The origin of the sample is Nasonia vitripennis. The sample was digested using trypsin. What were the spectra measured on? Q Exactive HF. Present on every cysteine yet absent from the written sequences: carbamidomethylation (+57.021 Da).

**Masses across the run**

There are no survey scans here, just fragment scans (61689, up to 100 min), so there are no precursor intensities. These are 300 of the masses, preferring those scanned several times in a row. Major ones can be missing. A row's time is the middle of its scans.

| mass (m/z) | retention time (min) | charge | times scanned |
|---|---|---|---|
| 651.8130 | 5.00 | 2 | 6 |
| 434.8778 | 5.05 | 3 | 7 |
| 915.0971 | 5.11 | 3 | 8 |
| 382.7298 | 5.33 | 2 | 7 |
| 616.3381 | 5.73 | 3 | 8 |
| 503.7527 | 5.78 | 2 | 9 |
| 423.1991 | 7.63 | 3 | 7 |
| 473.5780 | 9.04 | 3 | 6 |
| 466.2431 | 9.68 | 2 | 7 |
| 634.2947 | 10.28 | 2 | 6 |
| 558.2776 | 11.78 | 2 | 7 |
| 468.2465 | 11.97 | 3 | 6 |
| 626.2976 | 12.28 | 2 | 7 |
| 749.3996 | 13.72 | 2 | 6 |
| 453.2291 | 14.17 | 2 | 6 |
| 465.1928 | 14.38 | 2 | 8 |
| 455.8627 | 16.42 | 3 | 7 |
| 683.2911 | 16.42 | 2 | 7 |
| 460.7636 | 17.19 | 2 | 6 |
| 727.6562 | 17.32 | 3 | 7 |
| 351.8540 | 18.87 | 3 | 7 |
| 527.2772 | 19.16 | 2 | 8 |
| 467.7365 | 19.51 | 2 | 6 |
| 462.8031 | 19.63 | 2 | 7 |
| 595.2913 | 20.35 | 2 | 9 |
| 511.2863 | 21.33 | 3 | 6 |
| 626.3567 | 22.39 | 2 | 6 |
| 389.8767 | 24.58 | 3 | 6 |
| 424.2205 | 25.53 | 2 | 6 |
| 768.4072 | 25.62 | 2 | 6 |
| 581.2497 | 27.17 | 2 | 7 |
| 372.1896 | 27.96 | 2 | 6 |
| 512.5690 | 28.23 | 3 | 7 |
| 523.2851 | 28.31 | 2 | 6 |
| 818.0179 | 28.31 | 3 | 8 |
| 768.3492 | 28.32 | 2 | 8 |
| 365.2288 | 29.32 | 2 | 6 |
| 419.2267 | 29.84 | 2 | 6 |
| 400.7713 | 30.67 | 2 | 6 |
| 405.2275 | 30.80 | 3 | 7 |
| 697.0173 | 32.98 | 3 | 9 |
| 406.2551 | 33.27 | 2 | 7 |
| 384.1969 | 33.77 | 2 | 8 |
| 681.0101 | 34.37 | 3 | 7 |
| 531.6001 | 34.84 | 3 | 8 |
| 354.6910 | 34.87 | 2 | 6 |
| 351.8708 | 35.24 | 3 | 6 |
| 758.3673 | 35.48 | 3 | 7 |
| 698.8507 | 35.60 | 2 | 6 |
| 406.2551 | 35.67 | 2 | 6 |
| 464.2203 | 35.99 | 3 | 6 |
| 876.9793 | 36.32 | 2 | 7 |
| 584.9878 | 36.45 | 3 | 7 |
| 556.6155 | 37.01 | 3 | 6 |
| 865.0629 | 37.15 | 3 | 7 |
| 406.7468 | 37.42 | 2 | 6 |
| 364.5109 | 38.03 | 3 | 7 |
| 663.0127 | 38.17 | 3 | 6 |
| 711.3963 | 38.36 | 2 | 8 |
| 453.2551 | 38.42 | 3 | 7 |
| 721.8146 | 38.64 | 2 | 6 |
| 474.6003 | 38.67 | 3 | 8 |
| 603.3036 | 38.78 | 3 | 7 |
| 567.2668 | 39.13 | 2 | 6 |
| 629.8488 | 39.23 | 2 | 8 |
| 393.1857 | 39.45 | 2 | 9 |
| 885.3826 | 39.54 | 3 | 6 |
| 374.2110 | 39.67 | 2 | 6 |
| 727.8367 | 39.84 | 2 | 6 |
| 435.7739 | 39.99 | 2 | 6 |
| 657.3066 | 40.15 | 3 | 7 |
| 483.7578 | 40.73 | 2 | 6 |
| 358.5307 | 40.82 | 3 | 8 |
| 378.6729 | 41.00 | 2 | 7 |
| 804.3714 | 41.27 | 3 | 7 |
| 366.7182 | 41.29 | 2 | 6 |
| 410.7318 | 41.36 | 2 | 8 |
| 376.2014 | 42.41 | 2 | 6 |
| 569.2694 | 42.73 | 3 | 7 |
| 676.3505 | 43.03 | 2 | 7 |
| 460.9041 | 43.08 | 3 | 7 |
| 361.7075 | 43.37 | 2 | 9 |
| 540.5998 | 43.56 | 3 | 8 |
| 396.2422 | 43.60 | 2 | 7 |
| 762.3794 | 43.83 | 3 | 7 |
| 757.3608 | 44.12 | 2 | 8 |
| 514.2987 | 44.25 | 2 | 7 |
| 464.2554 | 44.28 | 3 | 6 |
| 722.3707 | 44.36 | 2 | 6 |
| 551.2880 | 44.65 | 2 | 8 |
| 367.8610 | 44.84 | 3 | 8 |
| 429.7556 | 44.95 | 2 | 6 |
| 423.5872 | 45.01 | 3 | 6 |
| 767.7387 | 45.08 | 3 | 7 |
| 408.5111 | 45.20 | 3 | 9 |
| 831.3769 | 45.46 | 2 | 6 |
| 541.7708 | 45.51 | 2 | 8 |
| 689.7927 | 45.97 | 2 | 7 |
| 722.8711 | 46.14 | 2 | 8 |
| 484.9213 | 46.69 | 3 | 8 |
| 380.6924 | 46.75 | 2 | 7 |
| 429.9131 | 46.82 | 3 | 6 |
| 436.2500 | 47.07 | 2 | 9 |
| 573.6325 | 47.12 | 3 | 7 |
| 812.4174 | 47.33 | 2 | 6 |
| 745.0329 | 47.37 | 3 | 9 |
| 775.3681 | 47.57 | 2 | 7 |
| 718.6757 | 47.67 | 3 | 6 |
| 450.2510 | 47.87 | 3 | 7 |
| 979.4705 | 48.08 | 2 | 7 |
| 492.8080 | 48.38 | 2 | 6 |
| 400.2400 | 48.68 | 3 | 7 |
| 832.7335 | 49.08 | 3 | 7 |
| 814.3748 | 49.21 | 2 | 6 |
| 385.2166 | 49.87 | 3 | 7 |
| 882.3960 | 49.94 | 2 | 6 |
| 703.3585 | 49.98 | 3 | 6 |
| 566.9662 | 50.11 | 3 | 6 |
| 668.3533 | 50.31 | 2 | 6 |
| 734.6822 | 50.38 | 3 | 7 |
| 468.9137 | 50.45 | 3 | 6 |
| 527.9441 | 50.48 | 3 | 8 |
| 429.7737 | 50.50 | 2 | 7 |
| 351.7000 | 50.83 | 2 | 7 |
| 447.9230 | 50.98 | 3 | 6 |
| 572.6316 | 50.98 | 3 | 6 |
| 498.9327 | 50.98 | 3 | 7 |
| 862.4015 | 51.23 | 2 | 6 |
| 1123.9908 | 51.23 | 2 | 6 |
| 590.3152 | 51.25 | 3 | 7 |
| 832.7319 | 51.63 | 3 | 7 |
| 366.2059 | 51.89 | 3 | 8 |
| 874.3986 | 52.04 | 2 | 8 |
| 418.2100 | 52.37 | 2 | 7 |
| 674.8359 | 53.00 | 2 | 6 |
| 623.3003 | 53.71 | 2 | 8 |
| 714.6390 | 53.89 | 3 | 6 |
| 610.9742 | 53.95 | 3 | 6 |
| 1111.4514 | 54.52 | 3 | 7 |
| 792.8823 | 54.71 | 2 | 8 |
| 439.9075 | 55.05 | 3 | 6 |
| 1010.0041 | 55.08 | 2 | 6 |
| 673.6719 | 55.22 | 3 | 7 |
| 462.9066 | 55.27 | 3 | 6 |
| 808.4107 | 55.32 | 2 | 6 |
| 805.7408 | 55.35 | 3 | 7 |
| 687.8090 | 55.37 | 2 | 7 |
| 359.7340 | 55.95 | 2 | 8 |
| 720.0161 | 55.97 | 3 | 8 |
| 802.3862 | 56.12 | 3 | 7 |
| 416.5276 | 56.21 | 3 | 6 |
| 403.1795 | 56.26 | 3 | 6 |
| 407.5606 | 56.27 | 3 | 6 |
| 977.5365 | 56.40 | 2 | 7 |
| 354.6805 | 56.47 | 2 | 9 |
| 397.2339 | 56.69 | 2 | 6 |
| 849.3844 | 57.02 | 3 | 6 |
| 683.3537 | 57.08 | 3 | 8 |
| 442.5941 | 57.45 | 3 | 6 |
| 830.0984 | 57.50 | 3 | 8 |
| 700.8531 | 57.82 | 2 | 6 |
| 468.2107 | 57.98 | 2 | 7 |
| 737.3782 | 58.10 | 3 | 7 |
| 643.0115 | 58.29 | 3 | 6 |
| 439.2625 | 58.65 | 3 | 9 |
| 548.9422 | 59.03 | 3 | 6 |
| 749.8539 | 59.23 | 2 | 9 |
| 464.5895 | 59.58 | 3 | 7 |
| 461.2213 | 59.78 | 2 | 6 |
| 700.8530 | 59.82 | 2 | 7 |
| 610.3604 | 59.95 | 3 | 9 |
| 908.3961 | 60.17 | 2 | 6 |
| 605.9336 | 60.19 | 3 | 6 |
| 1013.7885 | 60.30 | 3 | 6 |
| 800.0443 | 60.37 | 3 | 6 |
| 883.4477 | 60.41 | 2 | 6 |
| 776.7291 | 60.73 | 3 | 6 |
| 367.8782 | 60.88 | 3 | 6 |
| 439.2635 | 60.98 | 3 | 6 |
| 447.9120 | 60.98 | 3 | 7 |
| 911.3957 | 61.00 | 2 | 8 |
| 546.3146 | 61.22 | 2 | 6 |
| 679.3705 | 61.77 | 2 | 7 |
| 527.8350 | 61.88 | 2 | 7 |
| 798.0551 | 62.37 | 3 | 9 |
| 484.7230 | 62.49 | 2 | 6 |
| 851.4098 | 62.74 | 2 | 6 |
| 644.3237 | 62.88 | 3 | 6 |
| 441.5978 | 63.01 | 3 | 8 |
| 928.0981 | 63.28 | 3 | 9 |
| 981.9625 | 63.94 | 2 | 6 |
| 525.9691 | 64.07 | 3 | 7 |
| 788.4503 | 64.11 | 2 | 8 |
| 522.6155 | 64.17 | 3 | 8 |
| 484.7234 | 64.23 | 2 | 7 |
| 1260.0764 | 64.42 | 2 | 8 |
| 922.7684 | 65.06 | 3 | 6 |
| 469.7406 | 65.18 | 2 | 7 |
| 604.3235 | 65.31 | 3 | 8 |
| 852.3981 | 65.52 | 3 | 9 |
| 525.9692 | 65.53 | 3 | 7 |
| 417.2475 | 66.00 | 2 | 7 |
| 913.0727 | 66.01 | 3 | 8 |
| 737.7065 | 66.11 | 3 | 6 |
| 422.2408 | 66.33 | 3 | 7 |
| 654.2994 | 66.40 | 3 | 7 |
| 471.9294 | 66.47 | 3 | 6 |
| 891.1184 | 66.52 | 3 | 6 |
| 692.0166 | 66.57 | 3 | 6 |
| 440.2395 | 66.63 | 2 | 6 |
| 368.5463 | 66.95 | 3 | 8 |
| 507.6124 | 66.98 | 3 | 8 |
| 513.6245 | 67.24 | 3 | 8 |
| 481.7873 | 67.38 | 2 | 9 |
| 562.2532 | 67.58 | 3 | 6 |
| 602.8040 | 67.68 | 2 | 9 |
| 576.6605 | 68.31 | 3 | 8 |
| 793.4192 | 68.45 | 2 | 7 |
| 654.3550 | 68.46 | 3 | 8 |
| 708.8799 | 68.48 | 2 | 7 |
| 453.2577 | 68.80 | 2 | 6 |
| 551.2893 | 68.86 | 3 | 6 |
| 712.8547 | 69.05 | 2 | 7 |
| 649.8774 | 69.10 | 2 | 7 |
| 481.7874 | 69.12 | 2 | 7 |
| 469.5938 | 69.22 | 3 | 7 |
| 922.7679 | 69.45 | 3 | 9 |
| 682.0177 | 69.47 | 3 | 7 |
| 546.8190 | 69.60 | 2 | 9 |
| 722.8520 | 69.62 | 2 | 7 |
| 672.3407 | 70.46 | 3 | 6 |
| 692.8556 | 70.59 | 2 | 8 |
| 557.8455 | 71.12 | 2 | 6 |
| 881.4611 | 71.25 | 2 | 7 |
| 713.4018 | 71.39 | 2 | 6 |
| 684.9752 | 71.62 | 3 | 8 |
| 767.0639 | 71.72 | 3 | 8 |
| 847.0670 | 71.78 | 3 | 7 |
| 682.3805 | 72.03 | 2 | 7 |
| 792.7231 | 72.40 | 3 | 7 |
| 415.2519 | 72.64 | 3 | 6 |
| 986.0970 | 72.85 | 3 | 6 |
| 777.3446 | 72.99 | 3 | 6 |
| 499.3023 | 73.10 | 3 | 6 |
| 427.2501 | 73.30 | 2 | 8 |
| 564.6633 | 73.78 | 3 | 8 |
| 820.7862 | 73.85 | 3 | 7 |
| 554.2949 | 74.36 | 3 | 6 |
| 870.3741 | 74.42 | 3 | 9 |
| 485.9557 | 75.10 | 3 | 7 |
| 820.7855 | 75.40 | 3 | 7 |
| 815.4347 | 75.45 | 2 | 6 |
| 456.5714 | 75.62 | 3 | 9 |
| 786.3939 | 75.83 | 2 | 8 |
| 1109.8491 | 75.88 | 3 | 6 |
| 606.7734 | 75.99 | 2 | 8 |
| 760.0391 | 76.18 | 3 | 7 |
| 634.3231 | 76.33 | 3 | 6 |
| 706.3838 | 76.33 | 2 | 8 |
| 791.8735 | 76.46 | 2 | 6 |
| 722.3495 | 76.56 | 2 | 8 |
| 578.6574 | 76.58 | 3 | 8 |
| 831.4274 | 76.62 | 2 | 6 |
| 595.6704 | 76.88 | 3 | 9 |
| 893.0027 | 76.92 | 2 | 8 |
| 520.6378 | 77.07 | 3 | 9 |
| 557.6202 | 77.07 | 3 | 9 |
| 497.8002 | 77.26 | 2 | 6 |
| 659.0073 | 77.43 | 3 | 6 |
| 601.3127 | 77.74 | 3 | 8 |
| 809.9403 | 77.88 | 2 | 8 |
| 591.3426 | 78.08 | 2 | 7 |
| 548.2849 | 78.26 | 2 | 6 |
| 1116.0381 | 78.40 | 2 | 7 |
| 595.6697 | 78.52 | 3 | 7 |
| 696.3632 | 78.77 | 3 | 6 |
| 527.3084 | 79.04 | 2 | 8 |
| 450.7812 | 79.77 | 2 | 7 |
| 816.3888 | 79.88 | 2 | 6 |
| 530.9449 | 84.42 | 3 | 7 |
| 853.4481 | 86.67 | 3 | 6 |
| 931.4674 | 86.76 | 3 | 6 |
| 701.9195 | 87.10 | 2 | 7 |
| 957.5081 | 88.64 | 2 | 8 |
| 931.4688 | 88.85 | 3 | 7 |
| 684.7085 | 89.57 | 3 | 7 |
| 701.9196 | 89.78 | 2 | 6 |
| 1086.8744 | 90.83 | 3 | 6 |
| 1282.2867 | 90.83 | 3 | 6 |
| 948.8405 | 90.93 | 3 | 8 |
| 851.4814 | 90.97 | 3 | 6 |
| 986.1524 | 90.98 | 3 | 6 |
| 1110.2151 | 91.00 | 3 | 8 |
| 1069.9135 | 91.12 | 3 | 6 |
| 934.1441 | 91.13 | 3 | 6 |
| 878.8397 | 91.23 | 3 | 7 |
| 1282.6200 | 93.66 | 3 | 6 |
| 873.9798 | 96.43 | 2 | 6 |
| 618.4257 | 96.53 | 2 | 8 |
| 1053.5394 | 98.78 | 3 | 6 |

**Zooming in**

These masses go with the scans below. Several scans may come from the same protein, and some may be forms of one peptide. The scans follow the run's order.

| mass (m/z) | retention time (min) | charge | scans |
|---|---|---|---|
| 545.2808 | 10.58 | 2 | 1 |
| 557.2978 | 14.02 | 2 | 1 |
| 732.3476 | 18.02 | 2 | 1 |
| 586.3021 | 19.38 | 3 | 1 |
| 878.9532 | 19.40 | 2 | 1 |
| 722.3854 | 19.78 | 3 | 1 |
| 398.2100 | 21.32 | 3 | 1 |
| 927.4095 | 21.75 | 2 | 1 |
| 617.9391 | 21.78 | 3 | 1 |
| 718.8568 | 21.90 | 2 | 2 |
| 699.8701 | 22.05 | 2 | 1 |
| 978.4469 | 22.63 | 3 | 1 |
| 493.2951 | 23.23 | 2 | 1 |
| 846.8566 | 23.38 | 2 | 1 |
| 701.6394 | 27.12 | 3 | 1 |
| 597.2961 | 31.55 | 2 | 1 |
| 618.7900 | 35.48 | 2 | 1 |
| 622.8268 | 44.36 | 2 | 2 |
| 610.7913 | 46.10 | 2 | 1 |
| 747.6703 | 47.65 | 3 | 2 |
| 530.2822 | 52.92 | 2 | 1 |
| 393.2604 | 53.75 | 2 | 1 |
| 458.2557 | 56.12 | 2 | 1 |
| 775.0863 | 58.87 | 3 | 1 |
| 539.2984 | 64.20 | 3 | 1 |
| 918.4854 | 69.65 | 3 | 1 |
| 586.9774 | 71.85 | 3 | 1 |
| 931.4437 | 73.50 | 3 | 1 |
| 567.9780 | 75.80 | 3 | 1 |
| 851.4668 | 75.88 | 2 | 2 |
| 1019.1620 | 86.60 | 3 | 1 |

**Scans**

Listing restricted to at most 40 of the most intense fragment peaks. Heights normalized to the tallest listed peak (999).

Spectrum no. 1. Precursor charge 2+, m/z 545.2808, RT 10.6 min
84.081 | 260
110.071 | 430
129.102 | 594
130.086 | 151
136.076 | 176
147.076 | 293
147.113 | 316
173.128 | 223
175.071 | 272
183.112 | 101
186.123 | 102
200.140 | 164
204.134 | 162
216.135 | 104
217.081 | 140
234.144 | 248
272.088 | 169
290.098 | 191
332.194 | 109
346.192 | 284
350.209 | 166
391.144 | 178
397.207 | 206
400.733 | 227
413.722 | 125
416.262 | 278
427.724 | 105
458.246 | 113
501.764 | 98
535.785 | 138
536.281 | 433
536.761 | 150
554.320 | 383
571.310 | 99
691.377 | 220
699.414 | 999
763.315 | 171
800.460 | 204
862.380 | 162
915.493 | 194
Fragment assignments:
* 84.081 = imm K-NH3
* 129.102 = y1-H2O
* 130.086 = y1-NH3
* 147.076 = a2
* 147.113 = y1
* 175.071 = b2
* 186.123 = y2-H2O
* 204.134 = y2
* 217.081 = int. DT
* 272.088 = b3-H2O
* 290.098 = b3
* 350.209 = y6++
* 391.144 = b4
* 400.733 = y7++
* 458.246 = y8++
* 501.764 = y9++
* 536.281 = parent-H2O++
* 536.761 = parent-NH3++
* 699.414 = y6
* 800.460 = y7
* 915.493 = y8
Best hit: SSDTPIREGK
Match probability: 99%
Also possible: none

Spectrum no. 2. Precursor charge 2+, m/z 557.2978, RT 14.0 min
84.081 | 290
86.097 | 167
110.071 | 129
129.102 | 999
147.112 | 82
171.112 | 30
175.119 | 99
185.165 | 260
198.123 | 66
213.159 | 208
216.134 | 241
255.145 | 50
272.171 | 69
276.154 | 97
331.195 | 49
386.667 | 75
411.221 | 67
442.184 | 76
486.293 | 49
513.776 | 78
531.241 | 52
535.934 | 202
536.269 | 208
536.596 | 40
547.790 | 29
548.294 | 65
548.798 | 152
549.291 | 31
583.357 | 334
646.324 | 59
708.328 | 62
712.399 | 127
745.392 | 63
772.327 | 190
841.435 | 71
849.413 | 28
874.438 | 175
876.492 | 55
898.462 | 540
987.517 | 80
Fragment assignments:
* 84.081 = imm K-NH3
* 86.097 = imm L/I
* 175.119 = y1
* 198.123 = b2-H2O
* 216.134 = b2
* 255.145 = b3-H2O
* 272.171 = y2
* 531.241 = b5
* 548.294 = parent-H2O++
* 583.357 = y5
* 712.399 = y6
* 841.435 = y7
* 898.462 = y8
Best hit: SKGEEPITPR
Match probability: 99%
Also possible: none

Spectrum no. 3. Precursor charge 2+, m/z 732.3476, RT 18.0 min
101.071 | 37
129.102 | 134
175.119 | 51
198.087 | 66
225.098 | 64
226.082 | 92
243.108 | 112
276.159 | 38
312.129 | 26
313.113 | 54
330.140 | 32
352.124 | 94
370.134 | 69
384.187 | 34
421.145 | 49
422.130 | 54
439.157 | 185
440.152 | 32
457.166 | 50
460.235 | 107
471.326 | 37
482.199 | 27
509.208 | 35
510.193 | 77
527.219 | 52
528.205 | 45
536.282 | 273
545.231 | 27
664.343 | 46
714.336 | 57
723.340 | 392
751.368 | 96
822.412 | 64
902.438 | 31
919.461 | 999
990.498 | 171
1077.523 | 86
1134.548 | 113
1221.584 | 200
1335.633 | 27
Fragment assignments:
* 101.071 = a1
* 175.119 = y1
* 225.098 = b2-H2O
* 226.082 = b2-NH3
* 243.108 = b2
* 312.129 = b3-H2O
* 313.113 = b3-NH3
* 330.140 = b3
* 370.134 = b4-NH3
* 384.187 = int. PASQ
* 457.166 = b5-NH3
* 460.235 = y8++
* 527.219 = b6-H2O
* 528.205 = b6-NH3
* 536.282 = y4
* 545.231 = b6
* 664.343 = y5
* 723.340 = parent-H2O++
* 751.368 = y6
* 822.412 = y7
* 902.438 = y8-NH3
* 919.461 = y8
* 990.498 = y9
* 1077.523 = y10
* 1134.548 = y11
* 1221.584 = y12
* 1335.633 = y13
Best hit: QNSGSAPASQPYTR
Match probability: 99%
Also possible: none

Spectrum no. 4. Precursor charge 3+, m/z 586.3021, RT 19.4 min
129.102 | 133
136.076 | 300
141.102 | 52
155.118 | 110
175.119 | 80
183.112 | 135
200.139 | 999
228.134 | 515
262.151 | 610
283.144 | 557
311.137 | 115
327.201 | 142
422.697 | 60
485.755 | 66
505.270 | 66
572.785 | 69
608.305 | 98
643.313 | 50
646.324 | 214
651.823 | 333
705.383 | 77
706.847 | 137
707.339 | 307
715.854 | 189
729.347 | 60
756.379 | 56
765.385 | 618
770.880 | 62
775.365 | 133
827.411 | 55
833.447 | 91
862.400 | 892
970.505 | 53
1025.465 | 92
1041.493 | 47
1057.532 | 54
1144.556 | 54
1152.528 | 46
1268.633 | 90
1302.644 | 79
Fragment assignments:
* 175.119 = y1
* 200.139 = a2
* 228.134 = b2
* 262.151 = y2
* 327.201 = b3
* 485.755 = y8++
* 505.270 = y4
* 572.785 = y10++
* 608.305 = y11++
* 643.313 = y12-NH3++
* 651.823 = y12++
* 705.383 = y6
* 706.847 = y13-H2O++
* 707.339 = y13-NH3++
* 715.854 = y13++
* 756.379 = y14-H2O++
* 765.385 = y14++
* 833.447 = y7
* 970.505 = y8
* 1057.532 = y9
* 1144.556 = y10
* 1302.644 = y12
Best hit: NIVQSASSHQSIKDSR
Match probability: 99%
Also possible: none
Probably co-isolated: FYSESNQAAR, charge 2, m/z 586.77; its peaks: b2 311.137, y6 646.324, y7 775.365, y8 862.400, y9 1025.465

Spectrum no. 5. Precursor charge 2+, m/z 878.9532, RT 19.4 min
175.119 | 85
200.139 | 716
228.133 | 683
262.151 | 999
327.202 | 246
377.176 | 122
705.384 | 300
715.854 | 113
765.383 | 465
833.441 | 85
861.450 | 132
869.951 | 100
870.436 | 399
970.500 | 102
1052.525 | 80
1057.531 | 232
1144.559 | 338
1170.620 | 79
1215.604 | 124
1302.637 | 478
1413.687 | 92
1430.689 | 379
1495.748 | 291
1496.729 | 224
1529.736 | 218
The same neutral mass as scan 4, in a different charge state and at about the same time. Recurring here: that scan's y6, y7, y8, y9, y10, y12, y13++ and y14++.
Fragment assignments:
* 175.119 = y1
* 200.139 = a2
* 228.133 = b2
* 262.151 = y2
* 327.202 = b3
* 377.176 = y3
* 705.384 = y6
* 715.854 = y13++
* 765.383 = y14++
* 833.441 = y7
* 869.951 = parent-H2O++
* 870.436 = parent-NH3++
* 970.500 = y8
* 1052.525 = b10
* 1057.531 = y9
* 1144.559 = y10
* 1215.604 = y11
* 1302.637 = y12
* 1413.687 = y13-NH3
* 1430.689 = y13
* 1495.748 = b14
Best hit: NIVQSASSHQSIKDSR
Match probability: 99%
Also possible: none

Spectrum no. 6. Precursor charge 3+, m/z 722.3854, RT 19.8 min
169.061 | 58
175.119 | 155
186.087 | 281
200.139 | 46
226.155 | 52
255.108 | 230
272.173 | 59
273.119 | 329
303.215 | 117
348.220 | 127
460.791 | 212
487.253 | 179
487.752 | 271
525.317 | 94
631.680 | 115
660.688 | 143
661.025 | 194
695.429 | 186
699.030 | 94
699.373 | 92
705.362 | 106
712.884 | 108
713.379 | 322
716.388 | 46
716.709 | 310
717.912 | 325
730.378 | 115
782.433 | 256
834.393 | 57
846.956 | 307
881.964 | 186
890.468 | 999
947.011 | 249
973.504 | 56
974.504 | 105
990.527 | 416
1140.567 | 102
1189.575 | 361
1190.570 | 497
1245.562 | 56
Fragment assignments:
* 169.061 = b2-NH3
* 175.119 = y1
* 186.087 = b2
* 200.139 = int. AK
* 226.155 = int. PK
* 255.108 = b3-H2O
* 272.173 = y2
* 273.119 = b3
* 348.220 = y6++
* 460.791 = y8++
* 525.317 = y9++
* 631.680 = y17+++
* 660.688 = y18+++
* 661.025 = y18+++ 13C
* 695.429 = y6
* 716.709 = parent-NH3+++
* 717.912 = y13++
* 782.433 = y14++
* 846.956 = y15++
* 881.964 = y16-NH3++
* 890.468 = y16++
* 947.011 = y17++
* 990.527 = y18++
* 1245.562 = b12
Best hit: ANSLSEEGAKEEPKPVARPR
Match probability: 99%
Also possible: none

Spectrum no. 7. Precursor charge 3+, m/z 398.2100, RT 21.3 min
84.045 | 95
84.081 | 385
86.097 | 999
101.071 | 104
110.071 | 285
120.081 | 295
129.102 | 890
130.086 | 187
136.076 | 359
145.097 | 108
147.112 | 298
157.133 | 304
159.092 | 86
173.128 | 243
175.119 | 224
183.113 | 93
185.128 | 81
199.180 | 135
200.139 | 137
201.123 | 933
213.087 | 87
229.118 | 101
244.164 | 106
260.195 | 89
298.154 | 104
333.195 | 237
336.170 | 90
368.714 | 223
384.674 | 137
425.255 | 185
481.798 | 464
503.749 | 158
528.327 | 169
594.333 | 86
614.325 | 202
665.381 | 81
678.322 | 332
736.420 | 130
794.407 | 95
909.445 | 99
Fragment assignments:
* 84.081 = imm K-NH3
* 159.092 = imm W
* 173.128 = a2
* 175.119 = y1
* 183.113 = b2-H2O
* 201.123 = b2
* 333.195 = b6-H2O++
* 594.333 = b5-H2O
* 614.325 = y6-CH4SO
* 665.381 = b6-H2O
* 678.322 = y6
Best hit: VTWKPAM(+15.99)TSR
Match probability: 90%
Also possible: none

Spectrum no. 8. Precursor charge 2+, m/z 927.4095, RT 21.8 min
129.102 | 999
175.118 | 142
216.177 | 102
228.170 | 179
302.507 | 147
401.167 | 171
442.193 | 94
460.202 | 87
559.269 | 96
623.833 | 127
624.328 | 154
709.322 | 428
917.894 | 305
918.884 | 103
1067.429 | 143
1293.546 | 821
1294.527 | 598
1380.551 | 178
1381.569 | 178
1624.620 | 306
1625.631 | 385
Fragment assignments:
* 175.118 = y1
* 228.170 = b2
* 460.202 = int. KDES
* 559.269 = b5
* 709.322 = y6
* 917.894 = parent-NH3++
* 1067.429 = y9
* 1293.546 = y11
* 1380.551 = y12
* 1624.620 = y14
* 1625.631 = y14 13C
Best hit: VKDESPENEDSGNFER via the M+2 peak
Match probability: 90%
Also possible: none

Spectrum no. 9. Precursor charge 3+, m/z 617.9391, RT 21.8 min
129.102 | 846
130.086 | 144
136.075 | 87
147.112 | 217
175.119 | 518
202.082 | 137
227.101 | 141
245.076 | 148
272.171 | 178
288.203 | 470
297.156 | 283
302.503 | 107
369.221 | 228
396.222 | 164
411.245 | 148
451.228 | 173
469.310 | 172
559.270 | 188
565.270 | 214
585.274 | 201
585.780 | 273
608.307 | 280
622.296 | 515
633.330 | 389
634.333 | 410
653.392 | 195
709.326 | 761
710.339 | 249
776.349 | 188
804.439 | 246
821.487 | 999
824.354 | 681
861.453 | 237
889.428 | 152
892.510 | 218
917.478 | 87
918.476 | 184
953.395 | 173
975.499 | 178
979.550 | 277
Fragment assignments:
* 175.119 = y1
* 451.228 = y3
* 559.270 = b5
* 565.270 = y4
* 622.296 = y5
* 709.326 = y6
* 824.354 = y7
* 953.395 = y8
Best hit: VKDESPENEDSGNFER
Match probability: 98%
Also possible: none

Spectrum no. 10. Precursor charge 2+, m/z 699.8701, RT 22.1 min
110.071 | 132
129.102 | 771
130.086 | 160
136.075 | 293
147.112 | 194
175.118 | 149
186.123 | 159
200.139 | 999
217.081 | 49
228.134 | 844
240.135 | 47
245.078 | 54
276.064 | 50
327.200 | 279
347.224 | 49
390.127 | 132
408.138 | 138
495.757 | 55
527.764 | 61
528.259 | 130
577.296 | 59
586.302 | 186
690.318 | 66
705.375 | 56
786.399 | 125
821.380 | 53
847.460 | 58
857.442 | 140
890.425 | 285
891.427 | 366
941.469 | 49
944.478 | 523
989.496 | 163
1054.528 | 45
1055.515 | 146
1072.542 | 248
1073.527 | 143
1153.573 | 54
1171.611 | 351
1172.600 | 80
Against scan 4, this peptide measures about 358.16 Da lighter. The peaks in common include that scan's b2 and b3. Shifted by that mass, divided by the ion's charge: scan 4's y4 to 147.112 (y1 here), y6 to 347.224 (y3 here), y10 to 786.399 (y7 here), y12 to 944.478 (y9 here), y14++ to 586.302 (y11++ here).
Fragment assignments:
* 110.071 = imm H
* 129.102 = y1-H2O
* 130.086 = y1-NH3
* 147.112 = y1
* 200.139 = a2
* 228.134 = b2
* 327.200 = b3
* 347.224 = y3
* 527.764 = y10-H2O++
* 528.259 = y10-NH3++
* 577.296 = y11-H2O++
* 586.302 = y11++
* 786.399 = y7
* 857.442 = y8
* 944.478 = y9
* 1054.528 = y10-H2O
* 1055.515 = y10-NH3
* 1072.542 = y10
* 1153.573 = y11-H2O
* 1171.611 = y11
Best hit: NIVQSASSHQSIK
Match probability: 99%
Also possible: none

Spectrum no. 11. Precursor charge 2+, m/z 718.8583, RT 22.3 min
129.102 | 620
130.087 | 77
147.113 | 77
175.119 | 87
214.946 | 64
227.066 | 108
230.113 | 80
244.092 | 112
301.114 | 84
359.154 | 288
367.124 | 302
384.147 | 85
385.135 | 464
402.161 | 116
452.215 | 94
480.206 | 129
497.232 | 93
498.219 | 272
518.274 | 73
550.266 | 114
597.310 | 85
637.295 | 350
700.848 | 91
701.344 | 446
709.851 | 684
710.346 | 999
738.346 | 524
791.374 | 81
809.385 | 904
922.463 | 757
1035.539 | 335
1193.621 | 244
Fragment assignments:
* 129.102 = y1-H2O
* 130.087 = y1-NH3
* 147.113 = y1
* 227.066 = b2-NH3
* 244.092 = b2
* 301.114 = b3
* 384.147 = b4-H2O
* 385.135 = b4-NH3
* 402.161 = b4
* 497.232 = b5-H2O
* 498.219 = b5-NH3
* 518.274 = y9++
* 550.266 = y4
* 597.310 = y11++
* 637.295 = y5
* 709.851 = parent-H2O++
* 710.346 = parent-NH3++
* 738.346 = y6
* 791.374 = y7-H2O
* 809.385 = y7
* 922.463 = y8
* 1035.539 = y9
* 1193.621 = y11
Best hit: QDGTLLATSCKDK
Match probability: 99%
Also possible: none

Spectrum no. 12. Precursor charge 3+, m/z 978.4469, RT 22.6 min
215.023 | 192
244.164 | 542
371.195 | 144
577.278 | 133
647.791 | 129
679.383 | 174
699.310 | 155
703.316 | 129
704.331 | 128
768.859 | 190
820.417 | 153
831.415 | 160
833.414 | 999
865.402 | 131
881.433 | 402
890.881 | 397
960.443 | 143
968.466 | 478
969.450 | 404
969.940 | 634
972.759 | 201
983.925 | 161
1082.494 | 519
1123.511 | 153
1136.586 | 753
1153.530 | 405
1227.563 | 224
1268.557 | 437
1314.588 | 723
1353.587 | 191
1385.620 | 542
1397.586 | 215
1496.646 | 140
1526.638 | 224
Fragment assignments:
* 244.164 = y2
* 577.278 = y11++
* 647.791 = b13++
* 679.383 = y6
* 699.310 = y13++
* 703.316 = b7
* 704.331 = b14++
* 768.859 = b15++
* 831.415 = b8
* 881.433 = y8
* 890.881 = b17++
* 968.466 = y9
* 972.759 = parent-NH3+++
* 1082.494 = y10
* 1153.530 = y11
* 1268.557 = y12
* 1385.620 = b27-NH3++
* 1397.586 = y13
* 1526.638 = y14
Best hit: TKDSEAAKSDSSSIEEDANSSDSGYKPK
Match probability: 90%
Also possible: none

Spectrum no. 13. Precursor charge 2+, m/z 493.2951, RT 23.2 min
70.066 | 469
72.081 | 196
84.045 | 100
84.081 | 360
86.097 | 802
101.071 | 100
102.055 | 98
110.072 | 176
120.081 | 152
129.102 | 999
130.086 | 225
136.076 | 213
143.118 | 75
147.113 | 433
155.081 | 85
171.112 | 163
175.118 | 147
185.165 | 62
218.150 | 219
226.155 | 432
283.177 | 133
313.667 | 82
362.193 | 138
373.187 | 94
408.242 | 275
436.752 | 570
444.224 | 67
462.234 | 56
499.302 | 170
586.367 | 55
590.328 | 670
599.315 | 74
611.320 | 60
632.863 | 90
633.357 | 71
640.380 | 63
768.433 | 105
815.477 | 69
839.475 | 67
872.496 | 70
Fragment assignments:
* 70.066 = imm P
* 84.045 = imm Q-NH3
* 84.081 = imm K-NH3
* 86.097 = imm L/I
* 101.071 = imm Q
* 120.081 = imm F
* 129.102 = y1-H2O
* 130.086 = y1-NH3
* 143.118 = a2
* 147.113 = y1
* 155.081 = int. GP
* 171.112 = b2
* 218.150 = y2
* 226.155 = int. PK
* 283.177 = int. GPK
* 373.187 = int. PFQ
* 408.242 = y7++
* 436.752 = y8++
* 444.224 = int. PFQA
* 590.328 = y5
* 640.380 = b6
* 768.433 = b7
* 815.477 = y7
* 839.475 = b8
* 872.496 = y8
Best hit: LGPKPFQAK
Match probability: 99%
Also possible: none

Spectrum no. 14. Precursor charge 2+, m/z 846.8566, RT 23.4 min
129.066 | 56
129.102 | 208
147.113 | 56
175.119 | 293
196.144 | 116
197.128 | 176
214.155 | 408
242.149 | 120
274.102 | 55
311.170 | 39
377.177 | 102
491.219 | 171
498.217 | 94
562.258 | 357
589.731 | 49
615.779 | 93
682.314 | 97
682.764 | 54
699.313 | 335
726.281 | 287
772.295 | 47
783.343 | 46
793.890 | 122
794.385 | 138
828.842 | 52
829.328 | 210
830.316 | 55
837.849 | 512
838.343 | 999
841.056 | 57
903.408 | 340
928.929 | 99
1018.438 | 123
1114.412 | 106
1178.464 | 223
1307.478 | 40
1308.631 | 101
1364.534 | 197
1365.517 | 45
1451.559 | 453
Fragment assignments:
* 175.119 = y1
* 214.155 = a2
* 242.149 = b2
* 274.102 = int. SGE
* 311.170 = b3-H2O
* 377.177 = y3
* 491.219 = y4
* 498.217 = b5-NH3
* 562.258 = y5
* 589.731 = y10++
* 682.764 = y12++
* 699.313 = y6
* 726.281 = y13++
* 772.295 = b7-H2O
* 837.849 = parent-H2O++
* 838.343 = parent-NH3++
* 903.408 = y8
* 1018.438 = y9
* 1114.412 = b10-NH3
* 1178.464 = y10
* 1364.534 = y12
* 1451.559 = y13
Best hit: QISGECDGFHANSDR
Match probability: 99%
Also possible: none

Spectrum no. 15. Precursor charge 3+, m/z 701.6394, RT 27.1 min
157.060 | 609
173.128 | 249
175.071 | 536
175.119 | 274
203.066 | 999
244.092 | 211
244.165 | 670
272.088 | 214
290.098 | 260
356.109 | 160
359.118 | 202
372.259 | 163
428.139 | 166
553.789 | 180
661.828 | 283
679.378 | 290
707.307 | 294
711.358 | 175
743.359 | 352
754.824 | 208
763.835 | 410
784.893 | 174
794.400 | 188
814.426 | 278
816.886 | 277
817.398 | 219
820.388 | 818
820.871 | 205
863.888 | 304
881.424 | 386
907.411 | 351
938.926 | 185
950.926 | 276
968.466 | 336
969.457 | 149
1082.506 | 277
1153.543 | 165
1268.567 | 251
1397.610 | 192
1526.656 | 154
Relative to scan 12, the neutral mass is about 830.42 Da lighter. Shared peaks include scan 12's y6, y8, y9, y10, y11, y12, y13 and y14.
Fragment assignments:
* 175.071 = a2
* 203.066 = b2
* 244.165 = y2
* 272.088 = b3-H2O
* 290.098 = b3
* 359.118 = b4-H2O
* 372.259 = y3
* 679.378 = y6
* 754.824 = y14-H2O++
* 763.835 = y14++
* 794.400 = y7
* 863.888 = y16++
* 881.424 = y8
* 907.411 = y17++
* 950.926 = y18++
* 968.466 = y9
* 1082.506 = y10
* 1153.543 = y11
* 1268.567 = y12
* 1397.610 = y13
* 1526.656 = y14
Best hit: SDSSSIEEDANSSDSGYKPK
Match probability: 99%
Also possible: none

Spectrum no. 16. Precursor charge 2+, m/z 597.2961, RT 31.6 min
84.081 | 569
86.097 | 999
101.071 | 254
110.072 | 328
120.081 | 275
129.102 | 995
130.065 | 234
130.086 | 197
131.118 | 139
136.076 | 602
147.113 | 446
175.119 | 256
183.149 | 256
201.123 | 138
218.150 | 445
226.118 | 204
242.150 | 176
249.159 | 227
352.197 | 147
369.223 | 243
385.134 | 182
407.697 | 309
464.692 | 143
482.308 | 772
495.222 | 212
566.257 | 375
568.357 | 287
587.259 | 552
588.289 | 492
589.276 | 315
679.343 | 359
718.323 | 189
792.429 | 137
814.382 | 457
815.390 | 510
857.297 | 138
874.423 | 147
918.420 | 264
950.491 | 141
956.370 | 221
Compared with scan 11, this peptide measures about 243.12 Da lighter. Shared peaks include scan 11's y1. Moved by the same mass: scan 11's y6 to 495.222 (y4 here), y7 to 566.257 (y5 here), y8 to 679.343 (y6 here), y9 to 792.429 (y7 here), y11 to 950.491 (y9 here).
Fragment assignments:
* 84.081 = imm K-NH3
* 86.097 = imm L/I
* 101.071 = a1
* 129.102 = y1-H2O
* 130.086 = y1-NH3
* 147.113 = y1
* 385.134 = b4-NH3
* 495.222 = y4
* 566.257 = y5
* 588.289 = parent-H2O++
* 679.343 = y6
* 792.429 = y7
* 950.491 = y9
Best hit: QDGTLLATSCK
Match probability: 99%
Also possible: none

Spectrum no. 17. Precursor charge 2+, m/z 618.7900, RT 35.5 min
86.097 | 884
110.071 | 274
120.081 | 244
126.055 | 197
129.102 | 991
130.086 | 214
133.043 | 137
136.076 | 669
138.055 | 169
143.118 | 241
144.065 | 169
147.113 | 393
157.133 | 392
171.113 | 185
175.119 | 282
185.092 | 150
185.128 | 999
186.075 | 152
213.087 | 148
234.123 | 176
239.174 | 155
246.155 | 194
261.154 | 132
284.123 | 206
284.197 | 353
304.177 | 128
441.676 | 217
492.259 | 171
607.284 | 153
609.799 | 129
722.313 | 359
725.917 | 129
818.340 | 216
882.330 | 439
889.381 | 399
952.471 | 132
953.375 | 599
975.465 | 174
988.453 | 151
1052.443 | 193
Fragment assignments:
* 86.097 = imm L/I
* 133.043 = imm C(cam)
* 143.118 = int. AV-CO
* 157.133 = a2
* 171.113 = int. AV
* 175.119 = y1
* 185.128 = b2
* 284.197 = b3
* 441.676 = y7++
* 492.259 = y4
* 607.284 = y5
* 722.313 = y6
* 818.340 = y7-CH4SO
* 882.330 = y7
* 889.381 = y8-CH4SO
* 953.375 = y8
* 988.453 = y9-CH4SO
* 1052.443 = y9
Best hit: LAVACDDGM(+15.99)IR
Match probability: 99%
Also possible: none

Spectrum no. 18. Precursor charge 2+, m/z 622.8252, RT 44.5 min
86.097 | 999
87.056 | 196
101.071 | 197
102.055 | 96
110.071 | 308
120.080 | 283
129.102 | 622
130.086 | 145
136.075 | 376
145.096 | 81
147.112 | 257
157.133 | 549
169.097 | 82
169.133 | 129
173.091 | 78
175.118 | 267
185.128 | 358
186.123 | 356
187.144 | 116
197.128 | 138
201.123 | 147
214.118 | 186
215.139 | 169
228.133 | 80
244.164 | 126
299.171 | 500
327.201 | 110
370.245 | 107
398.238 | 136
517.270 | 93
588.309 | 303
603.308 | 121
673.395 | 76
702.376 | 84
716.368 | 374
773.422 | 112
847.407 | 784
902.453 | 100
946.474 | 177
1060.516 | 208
Fragment assignments:
* 86.097 = imm L/I
* 87.056 = imm N
* 101.071 = imm Q
* 102.055 = imm E
* 157.133 = a2
* 175.118 = y1
* 185.128 = b2
* 186.123 = int. NV-CO
* 214.118 = int. NV
* 228.133 = int. LN
* 299.171 = b3
* 327.201 = int. LNV
* 370.245 = a4
* 398.238 = b4
* 517.270 = y4
* 588.309 = y5
* 716.368 = y6
* 847.407 = y7
* 946.474 = y8
* 1060.516 = y9
Best hit: ALNVMQAEVNR
Match probability: 99%
Also possible: none

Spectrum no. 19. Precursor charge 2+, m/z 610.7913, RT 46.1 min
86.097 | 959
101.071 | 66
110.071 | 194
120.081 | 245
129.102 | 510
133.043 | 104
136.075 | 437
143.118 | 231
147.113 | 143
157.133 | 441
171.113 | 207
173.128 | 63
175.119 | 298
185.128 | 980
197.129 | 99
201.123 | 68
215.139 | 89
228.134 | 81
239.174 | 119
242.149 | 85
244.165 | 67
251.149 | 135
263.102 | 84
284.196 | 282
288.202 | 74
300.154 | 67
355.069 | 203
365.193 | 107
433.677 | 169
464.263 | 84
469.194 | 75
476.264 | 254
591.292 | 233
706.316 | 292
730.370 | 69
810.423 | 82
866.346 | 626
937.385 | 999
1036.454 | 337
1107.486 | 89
Compared with scan 17, this peptide measures about 16.00 Da lighter. Shared peaks include that scan's b2, b3 and y1. Shifted by that mass, divided by the ion's charge: scan 17's y4 to 476.264, y5 to 591.292, y6 to 706.316, y7 to 866.346, y7++ to 433.677.
Fragment assignments:
* 86.097 = imm L/I
* 133.043 = imm C(cam)
* 143.118 = int. AV-CO
* 157.133 = a2
* 171.113 = int. AV
* 175.119 = y1
* 185.128 = b2
* 242.149 = int. AVA
* 284.196 = b3
* 288.202 = y2
* 433.677 = y7++
* 469.194 = y8++
* 476.264 = y4
* 591.292 = y5
* 706.316 = y6
* 866.346 = y7
* 937.385 = y8
* 1036.454 = y9
* 1107.486 = y10
Best hit: LAVACDDGMIR
Match probability: 99%
Also possible: none

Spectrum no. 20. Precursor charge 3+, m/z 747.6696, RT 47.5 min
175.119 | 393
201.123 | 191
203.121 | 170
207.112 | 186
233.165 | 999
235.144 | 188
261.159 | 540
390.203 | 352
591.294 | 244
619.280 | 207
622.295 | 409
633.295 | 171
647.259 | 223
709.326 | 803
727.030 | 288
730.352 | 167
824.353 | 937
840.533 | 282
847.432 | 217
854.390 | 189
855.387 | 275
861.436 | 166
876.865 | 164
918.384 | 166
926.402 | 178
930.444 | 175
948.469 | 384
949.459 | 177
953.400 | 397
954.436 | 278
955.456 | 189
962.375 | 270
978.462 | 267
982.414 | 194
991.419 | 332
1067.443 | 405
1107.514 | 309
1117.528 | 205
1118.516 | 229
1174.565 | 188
Compared with scan 9, the neutral mass is about 389.19 Da heavier. Recurring here: that scan's y1, y5, y6, y7 and y8. Moved by the same mass: that scan's b5 to 948.469 (b8 here).
Fragment assignments:
* 175.119 = y1
* 233.165 = a2
* 261.159 = b2
* 390.203 = b3
* 622.295 = y5
* 709.326 = y6
* 824.353 = y7
* 861.436 = b7
* 876.865 = y15++
* 926.402 = y16++
* 948.469 = b8
* 953.400 = y8
* 982.414 = y17-NH3++
* 1067.443 = y9
* 1174.565 = b10
Best hit: LFEVKDESPENEDSGNFER
Match probability: 99%
Also possible: none

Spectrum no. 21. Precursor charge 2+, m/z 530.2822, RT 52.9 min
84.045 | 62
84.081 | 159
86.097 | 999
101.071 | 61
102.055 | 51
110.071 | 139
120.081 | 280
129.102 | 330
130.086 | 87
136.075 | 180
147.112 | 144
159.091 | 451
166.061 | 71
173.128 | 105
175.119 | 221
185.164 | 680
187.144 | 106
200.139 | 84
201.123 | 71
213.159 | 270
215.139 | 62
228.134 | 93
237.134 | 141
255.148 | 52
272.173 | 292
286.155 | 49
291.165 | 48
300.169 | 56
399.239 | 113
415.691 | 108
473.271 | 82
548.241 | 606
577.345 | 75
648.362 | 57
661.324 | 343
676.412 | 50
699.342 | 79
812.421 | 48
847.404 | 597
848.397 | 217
Fragment assignments:
* 86.097 = imm L/I
* 159.091 = imm W
* 175.119 = y1
* 185.164 = a2
* 213.159 = b2
* 272.173 = int. WL-CO
* 286.155 = int. VW
* 300.169 = int. WL
* 399.239 = b3
* 415.691 = y7-NH3++
* 548.241 = y5
* 661.324 = y6
* 847.404 = y7
Best hit: IVWLGNSDR
Match probability: 99%
Also possible: none

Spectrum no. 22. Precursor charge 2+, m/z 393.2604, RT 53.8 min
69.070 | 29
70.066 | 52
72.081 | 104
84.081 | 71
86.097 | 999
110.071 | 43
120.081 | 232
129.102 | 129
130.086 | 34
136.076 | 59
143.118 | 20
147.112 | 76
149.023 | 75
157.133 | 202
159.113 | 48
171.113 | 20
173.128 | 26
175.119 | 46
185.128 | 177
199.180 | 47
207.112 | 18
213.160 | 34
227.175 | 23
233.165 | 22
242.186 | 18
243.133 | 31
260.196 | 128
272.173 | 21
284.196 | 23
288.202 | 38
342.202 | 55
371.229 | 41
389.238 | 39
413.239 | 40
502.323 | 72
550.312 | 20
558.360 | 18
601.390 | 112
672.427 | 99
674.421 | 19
Fragment assignments:
* 72.081 = imm V
* 84.081 = imm K-NH3
* 86.097 = imm L/I
* 129.102 = y1-H2O
* 130.086 = y1-NH3
* 143.118 = int. AV-CO
* 147.112 = y1
* 157.133 = a2
* 171.113 = int. AV
* 185.128 = b2
* 213.160 = int. VL
* 242.186 = y2-H2O
* 243.133 = int. LE
* 260.196 = y2
* 284.196 = b3
* 342.202 = int. VLE
* 371.229 = y3-H2O
* 389.238 = y3
* 413.239 = int. AVLE
* 502.323 = y4
* 601.390 = y5
* 672.427 = y6
Best hit: IAVLELK
Match probability: 98%
Also possible: none

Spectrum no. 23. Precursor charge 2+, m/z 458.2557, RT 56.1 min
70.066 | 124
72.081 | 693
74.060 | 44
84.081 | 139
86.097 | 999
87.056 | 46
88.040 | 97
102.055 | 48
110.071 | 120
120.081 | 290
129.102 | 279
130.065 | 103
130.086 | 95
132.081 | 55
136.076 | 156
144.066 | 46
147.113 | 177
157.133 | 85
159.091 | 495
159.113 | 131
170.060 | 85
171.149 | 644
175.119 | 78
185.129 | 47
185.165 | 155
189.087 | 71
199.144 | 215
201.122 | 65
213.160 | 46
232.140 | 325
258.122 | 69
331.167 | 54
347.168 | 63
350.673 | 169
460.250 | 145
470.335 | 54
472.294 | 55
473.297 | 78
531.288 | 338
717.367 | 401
Fragment assignments:
* 72.081 = imm V
* 86.097 = imm L/I
* 88.040 = imm D
* 157.133 = int. AL-CO
* 159.091 = imm W
* 171.149 = a2
* 175.119 = y1
* 185.129 = int. AL
* 199.144 = b2
* 232.140 = y2
* 258.122 = int. WA
* 347.168 = y3
* 350.673 = y6-NH3++
* 460.250 = y4
* 531.288 = y5
* 717.367 = y6
Best hit: VVWALDGR
Match probability: 99%
Also possible: none

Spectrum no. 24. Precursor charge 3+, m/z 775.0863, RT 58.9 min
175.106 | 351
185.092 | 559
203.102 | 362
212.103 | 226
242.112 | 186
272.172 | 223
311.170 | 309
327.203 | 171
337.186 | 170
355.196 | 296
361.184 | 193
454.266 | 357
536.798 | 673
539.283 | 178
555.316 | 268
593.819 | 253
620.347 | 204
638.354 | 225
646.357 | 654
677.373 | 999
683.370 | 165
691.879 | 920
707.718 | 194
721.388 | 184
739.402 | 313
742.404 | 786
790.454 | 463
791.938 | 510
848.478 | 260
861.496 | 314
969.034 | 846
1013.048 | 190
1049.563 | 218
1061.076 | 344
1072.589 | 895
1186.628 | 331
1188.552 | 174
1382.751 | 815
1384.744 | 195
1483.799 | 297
Fragment assignments:
* 175.106 = a2
* 185.092 = b2-H2O
* 203.102 = b2
* 212.103 = int. NP
* 242.112 = int. SPG
* 272.172 = y2
* 311.170 = int. PVN
* 355.196 = int. PGSI
* 454.266 = int. PGSIV
* 536.798 = y10++
* 539.283 = int. PSPGSI
* 555.316 = int. PGSIVT
* 593.819 = y11++
* 620.347 = y5
* 677.373 = y6
* 683.370 = y13-NH3++
* 691.879 = y13++
* 707.718 = y21+++
* 742.404 = y14++
* 790.454 = y7
* 791.938 = y15++
* 848.478 = y16++
* 861.496 = y8
* 969.034 = y19++
* 1061.076 = y21++
* 1072.589 = y10
* 1186.628 = y11
* 1382.751 = y13
* 1483.799 = y14
Best hit: TTPSPGSIVTPVNPNAIGGYKPR
Match probability: 99%
Also possible: none

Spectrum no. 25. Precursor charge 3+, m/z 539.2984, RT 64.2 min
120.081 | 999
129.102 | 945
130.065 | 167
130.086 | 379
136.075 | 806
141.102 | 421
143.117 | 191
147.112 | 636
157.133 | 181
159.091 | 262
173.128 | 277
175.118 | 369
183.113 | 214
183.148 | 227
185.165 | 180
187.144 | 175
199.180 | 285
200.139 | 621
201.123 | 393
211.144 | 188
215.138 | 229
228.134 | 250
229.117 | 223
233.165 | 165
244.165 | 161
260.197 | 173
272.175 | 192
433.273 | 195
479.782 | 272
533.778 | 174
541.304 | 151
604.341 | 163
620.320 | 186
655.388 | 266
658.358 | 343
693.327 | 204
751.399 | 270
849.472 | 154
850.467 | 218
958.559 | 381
Fragment assignments:
* 129.102 = y1-H2O
* 130.086 = y1-NH3
* 147.112 = y1
* 159.091 = imm W
* 260.197 = y2
* 272.175 = a2
* 479.782 = y9++
* 620.320 = y6
* 658.358 = y12++
* 751.399 = y13++
* 958.559 = y9
Best hit: IWDLEPLKSGESIK via the M+1 peak
Match probability: 90%
Also possible: none

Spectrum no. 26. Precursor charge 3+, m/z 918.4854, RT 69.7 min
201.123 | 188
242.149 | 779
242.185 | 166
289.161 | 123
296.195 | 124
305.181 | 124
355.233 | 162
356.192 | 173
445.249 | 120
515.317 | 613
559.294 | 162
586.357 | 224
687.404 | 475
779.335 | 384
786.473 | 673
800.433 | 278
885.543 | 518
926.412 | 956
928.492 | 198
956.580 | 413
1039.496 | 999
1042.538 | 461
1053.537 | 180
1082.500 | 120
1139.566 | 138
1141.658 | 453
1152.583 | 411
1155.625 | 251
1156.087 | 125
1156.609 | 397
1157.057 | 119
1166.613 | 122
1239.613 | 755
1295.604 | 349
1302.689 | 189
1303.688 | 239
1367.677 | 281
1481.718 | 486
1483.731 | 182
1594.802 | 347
Fragment assignments:
* 201.123 = b2
* 296.195 = b3-H2O
* 305.181 = y3
* 356.192 = int. GQAV
* 515.317 = y5
* 586.357 = y6
* 687.404 = y7
* 786.473 = y8
* 885.543 = y9
* 956.580 = y10
* 1053.537 = b10
* 1141.658 = y12
* 1156.087 = y23++
* 1166.613 = b11
* 1303.688 = b26++
* 1483.731 = b14
* 1594.802 = b15-NH3
Best hit: ISLKPPGMDNLTESQGQAVVTAPISAK via the M+1 peak
Match probability: 65%
Also possible: ISLKPPGMDNLTESQ(+0.98)GQAVVTAPISAK, 20%
Either deamidation, or the instrument picked a heavier isotope.

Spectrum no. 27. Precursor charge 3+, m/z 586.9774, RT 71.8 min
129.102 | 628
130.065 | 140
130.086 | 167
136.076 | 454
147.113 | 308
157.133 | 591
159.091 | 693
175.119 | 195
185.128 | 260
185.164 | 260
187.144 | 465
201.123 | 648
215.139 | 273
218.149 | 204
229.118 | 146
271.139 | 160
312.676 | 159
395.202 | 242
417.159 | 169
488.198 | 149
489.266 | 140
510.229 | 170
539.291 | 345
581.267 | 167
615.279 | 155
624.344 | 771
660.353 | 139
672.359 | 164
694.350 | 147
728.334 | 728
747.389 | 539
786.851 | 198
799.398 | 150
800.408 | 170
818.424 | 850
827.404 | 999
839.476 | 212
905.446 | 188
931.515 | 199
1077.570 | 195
Fragment assignments: nothing assigned
Best hit: unassigned
Part of the spectrum fits: TGHIGDFVIASEEAIAK, charge 3, m/z 586.64; its peaks: y1 147.113, y2 218.149, b6 581.267, y6 660.353, b7 728.334, y7 747.389, y8 818.424, b8 827.404, y9 931.515

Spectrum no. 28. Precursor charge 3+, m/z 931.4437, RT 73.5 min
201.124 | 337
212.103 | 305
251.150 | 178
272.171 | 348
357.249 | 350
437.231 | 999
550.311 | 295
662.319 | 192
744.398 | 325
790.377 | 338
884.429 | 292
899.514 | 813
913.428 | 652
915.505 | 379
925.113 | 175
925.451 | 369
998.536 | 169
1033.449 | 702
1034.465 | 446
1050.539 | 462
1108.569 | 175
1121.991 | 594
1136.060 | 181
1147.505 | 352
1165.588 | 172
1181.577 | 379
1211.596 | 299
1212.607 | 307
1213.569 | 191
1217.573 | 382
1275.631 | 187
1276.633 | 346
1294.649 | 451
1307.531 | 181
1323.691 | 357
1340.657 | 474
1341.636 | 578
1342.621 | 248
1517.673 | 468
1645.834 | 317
Fragment assignments:
* 272.171 = a2
* 437.231 = b3
* 550.311 = b4
* 1033.449 = y8
* 1121.991 = y19++
* 1147.505 = y9
* 1275.631 = b11
* 1307.531 = y10
* 1517.673 = y12
* 1645.834 = b14
Best hit: LWHIPEAGLEEPLCNPECTFSHR
Match probability: 90%
Also possible: none

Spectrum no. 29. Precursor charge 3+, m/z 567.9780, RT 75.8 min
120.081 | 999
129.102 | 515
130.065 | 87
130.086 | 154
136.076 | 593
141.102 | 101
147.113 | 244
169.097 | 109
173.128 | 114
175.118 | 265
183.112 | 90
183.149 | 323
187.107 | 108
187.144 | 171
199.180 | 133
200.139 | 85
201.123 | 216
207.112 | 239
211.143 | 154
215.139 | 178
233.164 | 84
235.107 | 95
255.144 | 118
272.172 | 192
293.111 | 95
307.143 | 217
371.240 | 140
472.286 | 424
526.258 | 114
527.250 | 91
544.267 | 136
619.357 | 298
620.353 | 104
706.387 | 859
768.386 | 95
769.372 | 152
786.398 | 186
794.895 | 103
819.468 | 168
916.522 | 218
Fragment assignments:
* 120.081 = imm F
* 173.128 = int. LS-CO
* 175.118 = y1
* 183.112 = int. LS-H2O
* 183.149 = int. PL-CO
* 187.144 = a2
* 201.123 = int. LS
* 207.112 = int. SF-CO
* 211.143 = int. PL
* 215.139 = b2
* 235.107 = int. SF
* 255.144 = y2-NH3
* 272.172 = y2
* 371.240 = y3
* 472.286 = y4
* 526.258 = b5-H2O
* 527.250 = b5-NH3
* 544.267 = b5
* 619.357 = y5
* 706.387 = y6
* 768.386 = b7-H2O
* 769.372 = b7-NH3
* 786.398 = b7
* 819.468 = y7
* 916.522 = y8
Best hit: LTNNTIEPLSFTVPR
Match probability: 99%
Also possible: none

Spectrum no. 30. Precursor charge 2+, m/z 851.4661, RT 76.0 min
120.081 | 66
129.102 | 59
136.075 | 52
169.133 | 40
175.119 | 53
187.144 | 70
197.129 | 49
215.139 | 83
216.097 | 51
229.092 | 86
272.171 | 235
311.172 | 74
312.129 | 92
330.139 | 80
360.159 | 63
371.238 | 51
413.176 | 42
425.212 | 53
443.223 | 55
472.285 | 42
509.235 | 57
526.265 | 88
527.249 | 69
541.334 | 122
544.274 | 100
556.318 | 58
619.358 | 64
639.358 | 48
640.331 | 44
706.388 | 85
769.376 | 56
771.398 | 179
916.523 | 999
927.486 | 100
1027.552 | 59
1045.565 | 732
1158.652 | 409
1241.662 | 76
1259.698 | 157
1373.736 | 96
Same neutral mass as scan 29, at another charge and at about the same time. Recurring here: that scan's b5, y1, y2, y3, y4, y5, y6 and y8.
Fragment assignments:
* 120.081 = imm F
* 175.119 = y1
* 187.144 = a2
* 197.129 = b2-H2O
* 215.139 = b2
* 216.097 = int. TN
* 229.092 = int. NN
* 272.171 = y2
* 311.172 = b3-H2O
* 312.129 = int. TNN-H2O
* 330.139 = int. TNN
* 371.238 = y3
* 425.212 = b4-H2O
* 443.223 = b4
* 472.285 = y4
* 526.265 = b5-H2O
* 527.249 = b5-NH3
* 544.274 = b5
* 619.358 = y5
* 640.331 = b6-NH3
* 706.388 = y6
* 769.376 = b7-NH3
* 916.523 = y8
* 1027.552 = y9-H2O
* 1045.565 = y9
* 1158.652 = y10
* 1259.698 = y11
* 1373.736 = y12
Best hit: LTNNTIEPLSFTVPR
Match probability: 99%
Also possible: none

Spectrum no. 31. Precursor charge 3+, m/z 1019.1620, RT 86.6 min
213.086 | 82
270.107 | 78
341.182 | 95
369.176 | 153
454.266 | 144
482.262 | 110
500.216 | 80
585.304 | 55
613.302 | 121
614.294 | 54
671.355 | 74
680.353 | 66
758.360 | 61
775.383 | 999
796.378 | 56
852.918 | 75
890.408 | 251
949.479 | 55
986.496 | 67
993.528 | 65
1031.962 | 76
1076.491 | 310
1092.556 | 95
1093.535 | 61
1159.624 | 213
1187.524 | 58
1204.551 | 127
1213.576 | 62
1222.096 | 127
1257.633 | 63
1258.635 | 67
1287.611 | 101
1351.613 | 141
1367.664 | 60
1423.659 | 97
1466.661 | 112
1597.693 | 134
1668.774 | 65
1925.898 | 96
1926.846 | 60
Fragment assignments:
* 213.086 = int. PD
* 270.107 = int. PDG
* 369.176 = int. PDGV
* 454.266 = a5
* 482.262 = b5
* 500.216 = int. PDGVM
* 585.304 = b12-H2O++
* 613.302 = b6
* 671.355 = b14-H2O++
* 680.353 = b14++
* 758.360 = y6-NH3
* 775.383 = y6
* 852.918 = b17++
* 890.408 = y7
* 993.528 = b10
* 1031.962 = y17++
* 1076.491 = y8
* 1187.524 = y9-NH3
* 1204.551 = y9
* 1213.576 = y21-NH3++
* 1222.096 = y21++
* 1287.611 = y22++
* 1351.613 = y10
* 1466.661 = y11
* 1597.693 = y12
* 1925.898 = y16
Best hit: LPDGVMPALVHGATVMDFQWDPFNNQR
Match probability: 90%
Also possible: none

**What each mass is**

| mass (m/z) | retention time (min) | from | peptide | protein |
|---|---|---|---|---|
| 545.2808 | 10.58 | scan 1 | SSDTPIREGK | Coronin (A0A7M7LRS6) |
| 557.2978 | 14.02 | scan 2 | SKGEEPITPR | a variant or close relative of Coronin (A0A7M7LRS6) |
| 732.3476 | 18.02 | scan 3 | QNSGSAPASQPYTR | Coronin (A0A7M7LRS6) |
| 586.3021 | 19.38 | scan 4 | NIVQSASSHQSIKDSR | Coronin (A0A7M7LRS6) |
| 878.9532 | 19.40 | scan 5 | NIVQSASSHQSIKDSR | Coronin (A0A7M7LRS6) |
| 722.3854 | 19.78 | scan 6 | ANSLSEEGAKEEPKPVARPR | Coronin (A0A7M7LRS6) |
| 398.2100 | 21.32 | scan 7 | VTWKPAM(+15.99)TSR | Coronin (A0A7M7LRS6) |
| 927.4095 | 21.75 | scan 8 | VKDESPENEDSGNFER via the M+2 peak | Coronin (A0A7M7LRS6) |
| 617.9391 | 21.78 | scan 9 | VKDESPENEDSGNFER | Coronin (A0A7M7LRS6) |
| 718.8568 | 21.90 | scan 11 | QDGTLLATSCKDK | Coronin (A0A7M7LRS6) |
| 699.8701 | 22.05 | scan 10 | NIVQSASSHQSIK | Coronin (A0A7M7LRS6) |
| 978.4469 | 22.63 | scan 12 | TKDSEAAKSDSSSIEEDANSSDSGYKPK | Coronin (A0A7M7LRS6) |
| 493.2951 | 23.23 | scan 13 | LGPKPFQAK | Coronin (A0A7M7LRS6) |
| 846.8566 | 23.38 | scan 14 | QISGECDGFHANSDR | Coronin (A0A7M7LRS6) |
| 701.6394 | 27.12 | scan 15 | SDSSSIEEDANSSDSGYKPK | Coronin (A0A7M7LRS6) |
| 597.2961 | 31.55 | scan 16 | QDGTLLATSCK | Coronin (A0A7M7LRS6) |
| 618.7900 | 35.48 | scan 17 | LAVACDDGM(+15.99)IR | Coronin (A0A7M7LRS6) |
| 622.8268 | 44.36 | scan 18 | ALNVMQAEVNR | Coronin (A0A7M7LRS6) |
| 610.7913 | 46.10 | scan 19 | LAVACDDGMIR | Coronin (A0A7M7LRS6) |
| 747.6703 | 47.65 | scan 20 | LFEVKDESPENEDSGNFER | Coronin (A0A7M7LRS6) |
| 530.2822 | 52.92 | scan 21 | IVWLGNSDR | Coronin (A0A7M7LRS6) |
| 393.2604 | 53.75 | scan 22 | IAVLELK | Coronin (A0A7M7LRS6) |
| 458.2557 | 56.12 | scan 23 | VVWALDGR | Coronin (A0A7M7LRS6) |
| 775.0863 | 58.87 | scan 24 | TTPSPGSIVTPVNPNAIGGYKPR | Coronin (A0A7M7LRS6) |
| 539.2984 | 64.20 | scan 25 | IWDLEPLKSGESIK via the M+1 peak | Coronin (A0A7M7LRS6) |
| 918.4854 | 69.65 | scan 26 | ISLKPPGMDNLTESQGQAVVTAPISAK via the M+1 peak (uncertain) | Coronin (A0A7M7LRS6) |
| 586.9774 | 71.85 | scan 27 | unknown | - |
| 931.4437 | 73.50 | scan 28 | LWHIPEAGLEEPLCNPECTFSHR | Coronin (A0A7M7LRS6) |
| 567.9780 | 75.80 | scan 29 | LTNNTIEPLSFTVPR | Coronin (A0A7M7LRS6) |
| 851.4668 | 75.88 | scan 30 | LTNNTIEPLSFTVPR | Coronin (A0A7M7LRS6) |
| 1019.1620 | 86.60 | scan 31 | LPDGVMPALVHGATVMDFQWDPFNNQR | Coronin (A0A7M7LRS6) |

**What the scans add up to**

- Scans 1, 2, 3, 4, 5, 6, 7, 8, 9, 10, 11, 12, 13, 14, 15, 16, 17, 18, 19, 20, 21, 22, 23, 24, 25, 26, 28, 29, 30 and 31: 26 peptides of Coronin (A0A7M7LRS6) or of its close relatives.